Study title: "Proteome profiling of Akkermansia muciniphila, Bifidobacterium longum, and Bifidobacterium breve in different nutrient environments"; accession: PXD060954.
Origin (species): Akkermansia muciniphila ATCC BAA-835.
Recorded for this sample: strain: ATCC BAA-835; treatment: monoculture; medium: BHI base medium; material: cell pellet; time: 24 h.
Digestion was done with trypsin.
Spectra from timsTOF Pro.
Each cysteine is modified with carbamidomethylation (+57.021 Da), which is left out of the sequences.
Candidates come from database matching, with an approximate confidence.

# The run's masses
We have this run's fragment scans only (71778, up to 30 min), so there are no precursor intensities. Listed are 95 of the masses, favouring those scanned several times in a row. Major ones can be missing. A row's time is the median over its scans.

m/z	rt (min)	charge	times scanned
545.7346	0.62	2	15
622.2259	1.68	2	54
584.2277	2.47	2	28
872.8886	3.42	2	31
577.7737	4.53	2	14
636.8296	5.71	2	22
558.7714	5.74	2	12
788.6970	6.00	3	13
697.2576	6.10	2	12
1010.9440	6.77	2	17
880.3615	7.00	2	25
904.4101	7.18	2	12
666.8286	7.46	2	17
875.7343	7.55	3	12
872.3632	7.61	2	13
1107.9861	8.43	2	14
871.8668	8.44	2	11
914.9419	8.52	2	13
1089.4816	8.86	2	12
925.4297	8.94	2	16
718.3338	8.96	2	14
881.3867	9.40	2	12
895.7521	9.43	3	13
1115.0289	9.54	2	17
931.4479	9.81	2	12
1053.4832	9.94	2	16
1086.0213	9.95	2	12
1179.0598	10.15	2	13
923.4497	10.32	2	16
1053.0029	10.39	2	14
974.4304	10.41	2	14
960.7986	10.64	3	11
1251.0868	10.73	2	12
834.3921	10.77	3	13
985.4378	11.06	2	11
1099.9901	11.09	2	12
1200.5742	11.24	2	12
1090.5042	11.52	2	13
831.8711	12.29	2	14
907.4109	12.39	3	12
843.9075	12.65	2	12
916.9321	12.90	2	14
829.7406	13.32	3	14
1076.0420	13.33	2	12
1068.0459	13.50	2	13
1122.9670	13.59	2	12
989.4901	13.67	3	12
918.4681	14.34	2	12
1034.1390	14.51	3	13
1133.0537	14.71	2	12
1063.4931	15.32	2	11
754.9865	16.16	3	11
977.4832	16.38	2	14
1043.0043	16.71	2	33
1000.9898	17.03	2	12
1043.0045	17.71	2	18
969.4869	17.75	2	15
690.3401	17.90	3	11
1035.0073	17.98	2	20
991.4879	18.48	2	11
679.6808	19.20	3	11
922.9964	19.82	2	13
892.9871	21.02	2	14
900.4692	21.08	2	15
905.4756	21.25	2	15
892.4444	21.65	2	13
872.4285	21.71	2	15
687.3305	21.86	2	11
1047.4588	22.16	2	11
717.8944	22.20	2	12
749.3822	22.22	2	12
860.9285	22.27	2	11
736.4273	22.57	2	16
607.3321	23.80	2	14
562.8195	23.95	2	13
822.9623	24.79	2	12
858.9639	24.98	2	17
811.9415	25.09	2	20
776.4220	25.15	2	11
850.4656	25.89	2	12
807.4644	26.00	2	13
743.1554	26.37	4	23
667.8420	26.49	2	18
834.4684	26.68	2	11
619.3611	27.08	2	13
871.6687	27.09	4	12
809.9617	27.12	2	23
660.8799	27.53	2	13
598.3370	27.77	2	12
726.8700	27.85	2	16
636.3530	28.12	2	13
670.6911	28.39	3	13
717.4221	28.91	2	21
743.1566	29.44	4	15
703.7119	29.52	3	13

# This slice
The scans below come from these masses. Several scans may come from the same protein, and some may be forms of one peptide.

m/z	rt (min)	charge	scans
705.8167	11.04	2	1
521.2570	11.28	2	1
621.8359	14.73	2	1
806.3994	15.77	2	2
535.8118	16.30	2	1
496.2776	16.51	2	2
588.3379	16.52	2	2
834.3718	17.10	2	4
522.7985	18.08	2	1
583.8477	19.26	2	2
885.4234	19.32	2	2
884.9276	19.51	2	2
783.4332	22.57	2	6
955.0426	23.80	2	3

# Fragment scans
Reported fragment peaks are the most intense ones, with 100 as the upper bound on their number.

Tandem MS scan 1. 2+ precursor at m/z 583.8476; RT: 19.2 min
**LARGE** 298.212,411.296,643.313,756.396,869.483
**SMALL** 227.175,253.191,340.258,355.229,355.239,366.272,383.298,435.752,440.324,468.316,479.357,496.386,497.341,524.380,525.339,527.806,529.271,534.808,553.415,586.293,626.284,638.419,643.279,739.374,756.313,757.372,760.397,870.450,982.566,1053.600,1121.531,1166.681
Peak annotations:
529.271: y5
586.293: y6
643.313: y7
756.396: y8
869.483: y9
982.566: y10
1053.600: y11
298.212: b3
411.296: b4
524.380: b5
638.419: b7
626.284: y7-NH3
739.374: y8-NH3
383.298: a4
496.386: a5
1166.681: precursor
227.175: internal LL
340.258: internal LLL
Proposed sequence: IALLLGGPGAER, probability 99%
Source protein: D-alanine--D-alanine ligase (ddl, B2UPW3)

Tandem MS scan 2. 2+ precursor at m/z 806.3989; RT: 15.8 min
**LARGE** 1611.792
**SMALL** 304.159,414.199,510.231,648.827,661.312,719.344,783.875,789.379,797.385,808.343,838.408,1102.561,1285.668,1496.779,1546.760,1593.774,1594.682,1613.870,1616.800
Peak annotations:
304.159: y2
661.312: y5
1102.561: y9
648.827: y11 2+
1496.779: y13
510.231: b5
838.408: b8
719.344: b13 2+
797.385: precursor-H2O 2+
1611.792: precursor
Proposed sequence: DSLGHSQILELDER, probability 90%
Source protein: DNA polymerase III subunit alpha (Amuc_0374, B2UNA1)

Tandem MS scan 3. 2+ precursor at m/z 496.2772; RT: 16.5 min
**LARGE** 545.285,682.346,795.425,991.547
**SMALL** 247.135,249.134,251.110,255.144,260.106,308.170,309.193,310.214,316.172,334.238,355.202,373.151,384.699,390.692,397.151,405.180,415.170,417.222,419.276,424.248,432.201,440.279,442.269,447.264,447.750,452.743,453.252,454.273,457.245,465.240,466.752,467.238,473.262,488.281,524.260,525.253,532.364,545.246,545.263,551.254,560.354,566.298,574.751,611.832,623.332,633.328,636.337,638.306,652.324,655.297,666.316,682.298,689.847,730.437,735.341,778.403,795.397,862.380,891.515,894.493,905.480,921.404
Peak annotations:
432.201: y3
545.285: y4
682.346: y5
795.425: y6
894.493: y7
447.750: y7 2+
310.214: b3
447.264: b4
560.354: b5
255.144: y2-NH3
415.170: y3-NH3
778.403: y6-NH3
419.276: a4
991.547: precursor
524.260: internal IHIC
Proposed sequence: PVIHICPR, probability 99%
Source protein: D-alanine--D-alanine ligase (ddl, B2UPW3)

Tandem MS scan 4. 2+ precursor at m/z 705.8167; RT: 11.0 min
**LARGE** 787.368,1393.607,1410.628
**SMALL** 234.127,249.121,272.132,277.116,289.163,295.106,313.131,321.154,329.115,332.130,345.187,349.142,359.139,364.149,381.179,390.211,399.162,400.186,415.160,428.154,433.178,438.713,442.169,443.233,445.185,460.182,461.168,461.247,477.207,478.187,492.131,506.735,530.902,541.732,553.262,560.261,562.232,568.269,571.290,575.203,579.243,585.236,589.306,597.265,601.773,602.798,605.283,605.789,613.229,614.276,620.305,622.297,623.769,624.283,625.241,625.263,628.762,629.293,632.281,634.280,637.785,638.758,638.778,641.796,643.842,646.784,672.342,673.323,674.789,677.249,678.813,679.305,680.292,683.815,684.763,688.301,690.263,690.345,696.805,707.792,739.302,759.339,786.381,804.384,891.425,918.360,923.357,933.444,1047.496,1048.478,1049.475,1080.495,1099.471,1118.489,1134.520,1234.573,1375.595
Peak annotations:
289.163: y2
390.211: y3
461.247: y4
589.306: y5
672.342: y6
786.381: y7
933.444: y8
1047.496: y9
1134.520: y10
632.281: y11 2+
277.116: b2
364.149: b3
478.187: b4
625.263: b5
739.302: b6
272.132: y2-NH3
443.233: y4-H2O
571.290: y5-H2O
623.769: y11-NH3 2+
460.182: b4-H2O
461.168: b4-NH3
249.121: a2
597.265: a5
696.805: precursor-H2O 2+
1410.628: precursor
Proposed sequence: FESNFNT(-18.01)QATNR, probability 90%
Source protein: Lysozyme C (LYZ, P00698, Gallus gallus), a common contaminant

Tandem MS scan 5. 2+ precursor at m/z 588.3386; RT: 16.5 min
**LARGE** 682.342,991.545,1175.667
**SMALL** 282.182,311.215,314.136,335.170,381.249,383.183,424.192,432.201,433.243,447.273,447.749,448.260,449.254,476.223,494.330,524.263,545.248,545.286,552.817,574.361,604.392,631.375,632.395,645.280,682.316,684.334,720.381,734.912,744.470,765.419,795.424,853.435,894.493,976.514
Relative to scan 3, the neutral mass is about 184.12 Da heavier. The peaks in common include scan 3's y3, y4, y5, y6, y7 and y7 2+. Moved by the same mass: scan 3's b3 to 494.330 (b5 here), b5 to 744.470 (b7 here).
Peak annotations:
432.201: y3
545.286: y4
682.342: y5
795.424: y6
894.493: y7
447.749: y7 2+
991.545: y8
552.817: y9 2+
282.182: b3
381.249: b4
494.330: b5
744.470: b7
1175.667: precursor
524.263: internal IHIC
720.381: internal PVIHIC
Proposed sequence: ALPVIHICPR, probability 99%
Source protein: D-alanine--D-alanine ligase (ddl, B2UPW3)

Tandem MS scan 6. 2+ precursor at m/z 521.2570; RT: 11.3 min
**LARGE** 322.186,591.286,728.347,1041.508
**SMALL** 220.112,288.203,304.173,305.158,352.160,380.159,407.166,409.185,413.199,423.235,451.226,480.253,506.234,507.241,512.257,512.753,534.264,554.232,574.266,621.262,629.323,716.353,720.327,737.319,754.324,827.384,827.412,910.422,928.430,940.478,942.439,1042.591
Peak annotations:
322.186: y2
534.264: y4
591.286: y5
728.347: y6
827.412: y7
942.439: y8
451.226: b4
720.327: b7
304.173: y2-H2O
305.158: y2-NH3
423.235: a4
512.257: precursor-H2O 2+
1041.508: precursor
352.160: internal DVH
407.166: internal HGPD
Proposed sequence: VDVHGPDFR, probability 99%
Source protein: D-alanine--D-alanine ligase (ddl, B2UPW3)

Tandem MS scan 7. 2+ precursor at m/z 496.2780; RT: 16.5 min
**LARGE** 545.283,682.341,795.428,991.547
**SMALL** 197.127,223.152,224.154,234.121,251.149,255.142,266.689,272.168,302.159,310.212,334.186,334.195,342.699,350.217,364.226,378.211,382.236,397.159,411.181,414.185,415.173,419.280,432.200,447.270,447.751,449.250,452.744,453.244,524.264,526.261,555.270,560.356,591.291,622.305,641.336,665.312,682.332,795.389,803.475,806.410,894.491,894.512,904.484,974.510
Same precursor as scan 3 and at about the same time. Shared peaks include scan 3's b4, b5, y3, y4, y5, y6, y7 and y7 2+.
Peak annotations:
272.168: y2
432.200: y3
545.283: y4
682.341: y5
795.428: y6
894.491: y7
447.751: y7 2+
197.127: b2
310.212: b3
447.270: b4
560.356: b5
255.142: y2-NH3
415.173: y3-NH3
665.312: y5-NH3
991.547: precursor
251.149: internal IH
350.217: internal VIH
411.181: internal HIC
524.264: internal IHIC
Proposed sequence: PVIHICPR, probability 99%
Source protein: D-alanine--D-alanine ligase (ddl, B2UPW3)

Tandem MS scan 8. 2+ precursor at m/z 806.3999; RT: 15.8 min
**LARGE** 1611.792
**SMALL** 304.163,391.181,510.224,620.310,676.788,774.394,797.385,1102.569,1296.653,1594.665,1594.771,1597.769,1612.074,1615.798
Same precursor as scan 2 and at about the same time. Shared peaks include that scan's b5, y2 and y9.
Peak annotations:
304.163: y2
774.394: y6
1102.569: y9
620.310: y10 2+
1296.653: y11
510.224: b5
797.385: precursor-H2O 2+
1611.792: precursor
Proposed sequence: DSLGHSQILELDER, probability 90%
Source protein: DNA polymerase III subunit alpha (Amuc_0374, B2UNA1)

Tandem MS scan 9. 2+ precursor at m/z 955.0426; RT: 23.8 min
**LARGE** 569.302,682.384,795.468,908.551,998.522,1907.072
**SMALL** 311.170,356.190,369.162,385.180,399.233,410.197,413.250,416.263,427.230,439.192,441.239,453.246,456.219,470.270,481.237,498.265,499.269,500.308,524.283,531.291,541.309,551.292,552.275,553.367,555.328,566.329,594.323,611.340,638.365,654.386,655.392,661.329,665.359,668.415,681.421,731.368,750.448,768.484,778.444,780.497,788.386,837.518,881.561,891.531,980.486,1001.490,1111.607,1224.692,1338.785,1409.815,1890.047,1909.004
Peak annotations:
731.368: b7
788.386: b8
998.522: b10
780.497: y7-NH3
413.250: b4-H2O
470.270: b5-H2O
Proposed sequence: KSKSGDQGPLNIIVSPLR, probability 60% or anything else, probability 40%
Source protein: DNA polymerase III subunit alpha (Amuc_0374, B2UNA1), if the peptide is right
Apparently also in the isolation window: LGANAAAILIPIGAEDQLR [z=2] - b4 356.190, y3 416.263, b5 427.230, b6 498.265, y4 531.291, b7 569.302, b8 682.384, b9 795.468, b10 908.551, y10 1111.607, y11 1224.692

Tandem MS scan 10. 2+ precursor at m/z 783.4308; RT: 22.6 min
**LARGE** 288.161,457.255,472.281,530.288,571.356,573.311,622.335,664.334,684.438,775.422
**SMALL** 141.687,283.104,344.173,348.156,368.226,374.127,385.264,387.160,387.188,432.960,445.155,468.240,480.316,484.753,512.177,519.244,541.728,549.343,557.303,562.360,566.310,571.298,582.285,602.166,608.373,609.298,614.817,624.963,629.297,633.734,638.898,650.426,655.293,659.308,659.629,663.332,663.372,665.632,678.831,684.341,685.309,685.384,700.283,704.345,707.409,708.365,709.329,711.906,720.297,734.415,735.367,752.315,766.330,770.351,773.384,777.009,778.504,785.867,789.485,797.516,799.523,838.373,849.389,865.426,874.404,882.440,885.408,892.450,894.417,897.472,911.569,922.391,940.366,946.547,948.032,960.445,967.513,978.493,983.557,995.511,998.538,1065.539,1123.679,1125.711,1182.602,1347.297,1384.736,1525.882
Peak annotations:
472.281: y4
571.356: y5
684.438: y6
797.516: y7
911.569: y8
655.293: b7
882.440: b9
995.511: b10
368.226: y3-NH3
752.315: b8-NH3
978.493: b10-NH3
967.513: a10
650.426: internal PLNIIV
Proposed sequence: SGDQGPLNIIVSPLR, probability 90%
Source protein: DNA polymerase III subunit alpha (Amuc_0374, B2UNA1)

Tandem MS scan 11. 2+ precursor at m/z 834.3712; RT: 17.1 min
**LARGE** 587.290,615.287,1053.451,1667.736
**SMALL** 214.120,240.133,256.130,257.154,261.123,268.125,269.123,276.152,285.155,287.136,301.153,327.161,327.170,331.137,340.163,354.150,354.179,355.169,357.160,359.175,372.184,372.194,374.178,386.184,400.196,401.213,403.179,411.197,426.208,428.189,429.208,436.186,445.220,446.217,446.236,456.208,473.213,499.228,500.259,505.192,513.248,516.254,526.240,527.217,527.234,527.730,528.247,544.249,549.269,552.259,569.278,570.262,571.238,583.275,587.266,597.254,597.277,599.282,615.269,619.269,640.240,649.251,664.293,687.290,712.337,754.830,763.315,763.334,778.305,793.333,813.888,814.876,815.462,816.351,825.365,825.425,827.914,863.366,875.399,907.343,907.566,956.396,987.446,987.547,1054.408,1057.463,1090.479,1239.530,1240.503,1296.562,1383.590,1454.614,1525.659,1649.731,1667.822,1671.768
Peak annotations:
276.152: y2
436.186: y3
549.269: y4
664.293: y5
793.333: y6
956.396: y7
1053.451: y8
527.234: y8 2+
1239.530: y9
1296.562: y10
1383.590: y11
1454.614: y12
1525.659: y13
763.334: y13 2+
214.120: b3
285.155: b4
372.184: b5
429.208: b6
615.287: b7
712.337: b8
875.399: b9
754.830: y13-NH3 2+
354.179: b5-H2O
411.197: b6-H2O
597.277: b7-H2O
401.213: a6
587.290: a7
825.365: precursor-H2O 2+
1667.736: precursor
261.123: internal PY
287.136: internal AASG
331.137: internal SGW
428.189: internal SGWP
505.192: internal PYED
778.305: internal PYEDLC
Proposed sequence: AAAASGWPYEDLCEK, probability 99%
Source protein: D-alanine--D-alanine ligase (ddl, B2UPW3)

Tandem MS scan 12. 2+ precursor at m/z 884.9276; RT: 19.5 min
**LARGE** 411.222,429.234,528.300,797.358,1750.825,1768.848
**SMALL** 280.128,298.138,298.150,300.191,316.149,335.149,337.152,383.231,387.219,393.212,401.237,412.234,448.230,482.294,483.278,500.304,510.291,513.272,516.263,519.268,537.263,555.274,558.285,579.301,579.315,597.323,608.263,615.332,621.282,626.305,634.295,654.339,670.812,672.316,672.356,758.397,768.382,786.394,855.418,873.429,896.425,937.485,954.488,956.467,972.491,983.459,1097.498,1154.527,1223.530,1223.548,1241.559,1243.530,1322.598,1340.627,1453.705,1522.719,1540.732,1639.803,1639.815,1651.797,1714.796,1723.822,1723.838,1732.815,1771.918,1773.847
Peak annotations:
335.149: y2
448.230: y3
519.268: y4
634.295: y5
797.358: y6
896.425: y7
983.459: y8
1097.498: y9
1154.527: y10
1241.559: y11
621.282: y11 2+
1340.627: y12
670.812: y12 2+
1453.705: y13
1540.732: y14
1639.815: y15
316.149: b3
429.234: b4
528.300: b5
615.332: b6
672.356: b7
786.394: b8
873.429: b9
972.491: b10
1223.548: y11-H2O
1322.598: y12-H2O
1522.719: y14-H2O
298.138: b3-H2O
411.222: b4-H2O
510.291: b5-H2O
597.323: b6-H2O
654.339: b7-H2O
768.382: b8-H2O
855.418: b9-H2O
954.488: b10-H2O
401.237: a4
500.304: a5
758.397: a8
1768.848: precursor
300.191: internal VSL
387.219: internal SLVS
Proposed sequence: EVSLVSGNSVYDALCR, probability 99%
Source protein: D-alanine--D-alanine ligase (ddl, B2UPW3)

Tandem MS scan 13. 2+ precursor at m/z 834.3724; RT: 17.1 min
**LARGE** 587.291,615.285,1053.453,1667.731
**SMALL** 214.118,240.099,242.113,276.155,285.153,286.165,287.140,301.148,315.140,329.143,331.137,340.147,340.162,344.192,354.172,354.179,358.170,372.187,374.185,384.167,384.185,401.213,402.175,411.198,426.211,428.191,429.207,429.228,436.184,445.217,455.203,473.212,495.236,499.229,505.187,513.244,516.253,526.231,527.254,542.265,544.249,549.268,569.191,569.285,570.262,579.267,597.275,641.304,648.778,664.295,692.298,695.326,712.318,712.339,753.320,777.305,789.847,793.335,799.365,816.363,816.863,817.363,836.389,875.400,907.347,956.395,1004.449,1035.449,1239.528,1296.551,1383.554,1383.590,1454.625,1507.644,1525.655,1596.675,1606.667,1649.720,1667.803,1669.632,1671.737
The same precursor as scan 11 and at about the same time. Recurring here: scan 11's y6, y7, y8, y9, y10, y11, y12 and y13.
Peak annotations:
276.155: y2
436.184: y3
549.268: y4
664.295: y5
793.335: y6
956.395: y7
1053.453: y8
1239.528: y9
1296.551: y10
648.778: y10 2+
1383.590: y11
692.298: y11 2+
1454.625: y12
1525.655: y13
1596.675: y14
214.118: b3
285.153: b4
372.187: b5
429.207: b6
615.285: b7
712.339: b8
875.400: b9
1004.449: b10
1035.449: y8-H2O
1507.644: y13-H2O
789.847: y14-H2O 2+
354.179: b5-H2O
411.198: b6-H2O
597.275: b7-H2O
344.192: a5
401.213: a6
587.291: a7
1667.731: precursor
301.148: internal AAAS
331.137: internal SGW
402.175: internal ASGW
428.191: internal SGWP
505.187: internal PYED
Proposed sequence: AAAASGWPYEDLCEK, probability 99%
Source protein: D-alanine--D-alanine ligase (ddl, B2UPW3)

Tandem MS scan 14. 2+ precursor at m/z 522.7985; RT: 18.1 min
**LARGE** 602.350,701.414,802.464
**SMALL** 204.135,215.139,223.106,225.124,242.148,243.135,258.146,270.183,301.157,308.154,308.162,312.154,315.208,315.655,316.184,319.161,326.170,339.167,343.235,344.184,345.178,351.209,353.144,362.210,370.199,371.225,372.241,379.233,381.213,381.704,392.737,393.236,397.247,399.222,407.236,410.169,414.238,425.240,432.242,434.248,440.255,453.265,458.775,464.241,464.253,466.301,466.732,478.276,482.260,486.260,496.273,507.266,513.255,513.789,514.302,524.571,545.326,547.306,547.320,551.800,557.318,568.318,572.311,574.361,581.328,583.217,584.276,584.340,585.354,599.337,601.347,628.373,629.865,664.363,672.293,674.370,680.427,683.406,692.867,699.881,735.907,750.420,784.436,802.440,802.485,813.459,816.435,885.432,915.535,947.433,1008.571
Peak annotations:
204.135: y2
319.161: y3
432.242: y4
545.326: y5
602.350: y6
701.414: y7
351.209: y7 2+
802.464: y8
915.535: y9
243.135: b2
344.184: b3
301.157: y3-H2O
414.238: y4-H2O
584.340: y6-H2O
683.406: y7-H2O
392.737: y8-H2O 2+
225.124: b2-H2O
326.170: b3-H2O
425.240: b4-H2O
482.260: b5-H2O
215.139: a2
316.184: a3
513.789: precursor-H2O 2+
258.146: internal TVG
371.225: internal LTVG
399.222: internal GILD
Proposed sequence: ELTVGILDGK, probability 99%
Source protein: D-alanine--D-alanine ligase (ddl, B2UPW3)

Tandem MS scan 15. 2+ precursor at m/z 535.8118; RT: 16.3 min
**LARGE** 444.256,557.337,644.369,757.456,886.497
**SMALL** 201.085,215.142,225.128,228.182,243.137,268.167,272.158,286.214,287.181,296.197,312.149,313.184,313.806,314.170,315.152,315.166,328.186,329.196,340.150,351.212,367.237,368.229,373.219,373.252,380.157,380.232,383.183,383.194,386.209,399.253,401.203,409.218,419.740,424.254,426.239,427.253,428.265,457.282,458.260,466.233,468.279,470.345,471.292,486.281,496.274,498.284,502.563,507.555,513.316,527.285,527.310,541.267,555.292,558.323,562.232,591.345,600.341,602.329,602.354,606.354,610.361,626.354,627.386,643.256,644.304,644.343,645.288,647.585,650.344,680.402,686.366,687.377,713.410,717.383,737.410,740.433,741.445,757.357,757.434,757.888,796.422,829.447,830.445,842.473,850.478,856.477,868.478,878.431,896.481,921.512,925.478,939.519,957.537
Peak annotations:
373.219: y3
444.256: y4
557.337: y5
644.369: y6
757.456: y7
886.497: y8
957.537: y9
314.170: b3
427.253: b4
626.354: y6-H2O
740.433: y7-NH3
868.478: y8-H2O
939.519: y9-H2O
496.274: b5-H2O
680.402: b7-H2O
201.085: internal AE
272.158: internal SLA
401.203: internal AELS
Proposed sequence: IAELSLATPR, probability 99%
Source protein: D-alanine--D-alanine ligase (ddl, B2UPW3)
Apparently also in the isolation window: AIGEVMPNLK [z=2] - y4 471.292, y5 602.329, y7 830.445, b9 925.478

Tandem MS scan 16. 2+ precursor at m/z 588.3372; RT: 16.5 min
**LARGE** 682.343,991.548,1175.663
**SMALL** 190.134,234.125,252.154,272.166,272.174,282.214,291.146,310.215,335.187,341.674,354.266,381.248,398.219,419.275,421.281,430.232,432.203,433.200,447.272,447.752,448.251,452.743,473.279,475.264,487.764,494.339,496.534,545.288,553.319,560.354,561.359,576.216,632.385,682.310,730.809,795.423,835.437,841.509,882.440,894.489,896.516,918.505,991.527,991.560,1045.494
The same precursor as scan 5 and at about the same time. Shared peaks include scan 5's b5, y3, y4, y5, y6, y7, y7 2+ and y8.
Peak annotations:
272.174: y2
432.203: y3
545.288: y4
682.343: y5
341.674: y5 2+
795.423: y6
398.219: y6 2+
894.489: y7
447.752: y7 2+
991.548: y8
381.248: b4
494.339: b5
487.764: y8-NH3 2+
1175.663: precursor
447.272: internal PVIH
560.354: internal PVIHI
448.251: y7 2+ M+1
Proposed sequence: ALPVIHICPR, probability 99%
Source protein: D-alanine--D-alanine ligase (ddl, B2UPW3)

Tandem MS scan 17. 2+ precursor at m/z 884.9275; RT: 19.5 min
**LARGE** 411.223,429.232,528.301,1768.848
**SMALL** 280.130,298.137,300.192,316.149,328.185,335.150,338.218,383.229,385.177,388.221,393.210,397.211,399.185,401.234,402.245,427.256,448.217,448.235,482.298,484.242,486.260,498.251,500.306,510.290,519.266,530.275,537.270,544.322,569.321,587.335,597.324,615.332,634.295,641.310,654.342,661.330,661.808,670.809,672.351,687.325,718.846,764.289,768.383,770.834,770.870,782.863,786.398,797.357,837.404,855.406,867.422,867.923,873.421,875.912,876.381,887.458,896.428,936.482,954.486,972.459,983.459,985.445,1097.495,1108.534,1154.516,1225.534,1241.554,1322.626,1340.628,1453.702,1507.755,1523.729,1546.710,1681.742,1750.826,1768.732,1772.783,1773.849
The same precursor as scan 12 and at about the same time. Recurring here: that scan's y7, y8, y9, y10, y11, y12, y12 2+ and y13.
Peak annotations:
335.150: y2
448.235: y3
519.266: y4
634.295: y5
797.357: y6
896.428: y7
983.459: y8
1097.495: y9
1154.516: y10
1241.554: y11
1340.628: y12
670.809: y12 2+
1453.702: y13
770.870: y14 2+
316.149: b3
429.232: b4
528.301: b5
615.332: b6
672.351: b7
786.398: b8
873.421: b9
1322.626: y12-H2O
661.808: y12-H2O 2+
718.846: y13-NH3 2+
1523.729: y14-NH3
298.137: b3-H2O
411.223: b4-H2O
510.290: b5-H2O
597.324: b6-H2O
654.342: b7-H2O
768.383: b8-H2O
855.406: b9-H2O
954.486: b10-H2O
500.306: a5
587.335: a6
875.912: precursor-H2O 2+
1768.848: precursor
300.192: internal VSL
Proposed sequence: EVSLVSGNSVYDALCR, probability 99%
Source protein: D-alanine--D-alanine ligase (ddl, B2UPW3)

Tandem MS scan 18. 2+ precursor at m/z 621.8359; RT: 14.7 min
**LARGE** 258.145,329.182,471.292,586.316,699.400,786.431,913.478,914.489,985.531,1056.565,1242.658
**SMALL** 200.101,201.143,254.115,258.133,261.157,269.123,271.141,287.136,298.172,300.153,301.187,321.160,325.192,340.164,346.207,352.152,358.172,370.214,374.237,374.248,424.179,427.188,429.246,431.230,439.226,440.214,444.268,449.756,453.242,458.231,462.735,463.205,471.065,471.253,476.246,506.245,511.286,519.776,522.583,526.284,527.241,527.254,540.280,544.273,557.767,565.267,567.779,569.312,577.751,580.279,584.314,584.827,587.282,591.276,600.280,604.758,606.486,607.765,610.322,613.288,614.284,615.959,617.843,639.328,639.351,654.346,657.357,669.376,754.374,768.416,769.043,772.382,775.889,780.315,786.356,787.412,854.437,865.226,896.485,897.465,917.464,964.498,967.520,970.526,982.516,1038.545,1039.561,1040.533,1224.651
Peak annotations:
261.157: y3
374.237: y4
471.292: y5
586.316: y6
699.400: y7
786.431: y8
914.489: y9
985.531: y10
1056.565: y11
258.145: b3
329.182: b4
544.273: b6
657.357: b7
772.382: b8
982.516: b10
768.416: y8-H2O
896.485: y9-H2O
897.465: y9-NH3
967.520: y10-H2O
1038.545: y11-H2O
519.776: y11-H2O 2+
569.312: y12-H2O 2+
439.226: b5-H2O
440.214: b5-NH3
527.241: b6-NH3
639.351: b7-H2O
754.374: b8-H2O
964.498: b10-H2O
301.187: a4
1242.658: precursor
200.101: internal AQ
269.123: internal AQS-H2O
271.141: internal AAQ
287.136: internal AQS
358.172: internal AAQS
Proposed sequence: SVAAQSIDPLGGK, probability 99%
Source protein: DNA polymerase III subunit alpha (Amuc_0374, B2UNA1)

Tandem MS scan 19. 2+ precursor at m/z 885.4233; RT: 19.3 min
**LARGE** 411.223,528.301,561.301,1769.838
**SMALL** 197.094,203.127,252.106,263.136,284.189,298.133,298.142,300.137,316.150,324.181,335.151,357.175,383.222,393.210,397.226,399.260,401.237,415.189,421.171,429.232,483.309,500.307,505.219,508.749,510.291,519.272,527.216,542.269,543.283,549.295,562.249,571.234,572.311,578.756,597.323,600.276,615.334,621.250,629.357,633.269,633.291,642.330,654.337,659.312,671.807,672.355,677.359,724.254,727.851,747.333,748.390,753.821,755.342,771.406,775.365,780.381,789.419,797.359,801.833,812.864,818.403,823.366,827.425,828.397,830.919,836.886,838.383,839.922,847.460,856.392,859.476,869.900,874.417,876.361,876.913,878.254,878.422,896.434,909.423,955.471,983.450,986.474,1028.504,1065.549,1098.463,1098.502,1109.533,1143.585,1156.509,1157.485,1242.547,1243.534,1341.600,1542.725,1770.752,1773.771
Against scan 12, the neutral mass is about 0.99 Da heavier. Shared peaks include that scan's b5, b6, b7, y2, y4, y6, y7 and y8. Shifted by that mass: scan 12's b9 to 874.417, y9 to 1098.502, y11 to 1242.547, y12 to 1341.600.
Peak annotations:
335.151: y2
519.272: y4
797.359: y6
896.434: y7
983.450: y8
1098.502: y9
1242.547: y11
1341.600: y12
727.851: y13 2+
316.150: b3
429.232: b4
528.301: b5
615.334: b6
672.355: b7
874.417: b9
878.422: y7-H2O
298.142: b3-H2O
411.223: b4-H2O
510.291: b5-H2O
597.323: b6-H2O
654.337: b7-H2O
856.392: b9-H2O
955.471: b10-H2O
401.237: a4
500.307: a5
876.913: precursor-NH3 2+
1769.838: precursor
399.260: internal VSLV
Proposed sequence: EVSLVSGN(+0.98)SVYDALCR, probability 98%
Source protein: D-alanine--D-alanine ligase (ddl, B2UPW3)

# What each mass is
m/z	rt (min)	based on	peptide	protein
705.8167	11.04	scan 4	FESNFNT(-18.01)QATNR	LYZ of Gallus gallus, a contaminant
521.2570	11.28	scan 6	VDVHGPDFR	ddl
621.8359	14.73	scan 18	SVAAQSIDPLGGK	DNA polymerase III subunit alpha (B2UNA1)
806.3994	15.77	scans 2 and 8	DSLGHSQILELDER	DNA polymerase III subunit alpha (B2UNA1)
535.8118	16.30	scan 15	IAELSLATPR	ddl
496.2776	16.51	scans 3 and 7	PVIHICPR	ddl
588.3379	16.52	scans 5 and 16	ALPVIHICPR	ddl
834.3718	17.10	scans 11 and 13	AAAASGWPYEDLCEK	ddl
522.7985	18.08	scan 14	ELTVGILDGK	ddl
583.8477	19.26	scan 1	IALLLGGPGAER	ddl
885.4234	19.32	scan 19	EVSLVSGN(+0.98)SVYDALCR	ddl
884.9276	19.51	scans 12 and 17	EVSLVSGNSVYDALCR	ddl
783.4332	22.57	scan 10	SGDQGPLNIIVSPLR	DNA polymerase III subunit alpha (B2UNA1)
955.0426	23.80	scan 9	KSKSGDQGPLNIIVSPLR (uncertain)	DNA polymerase III subunit alpha (B2UNA1), if the peptide is right

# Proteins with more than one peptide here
- Scans 1, 3, 5, 6, 7, 11, 12, 13, 14, 15, 16, 17 and 19: 8 peptides of D-alanine--D-alanine ligase (ddl, B2UPW3). These scans cover residues 10-37, 46-54, 182-201 and 286-310 of its 311 residues.
- Scans 2, 8, 10 and 18: 3 peptides of DNA polymerase III subunit alpha (Amuc_0374, B2UNA1). These scans cover residues 1084-1096, 1102-1116 and 1144-1157 of its 1174 residues. Scan 9 may belong here too.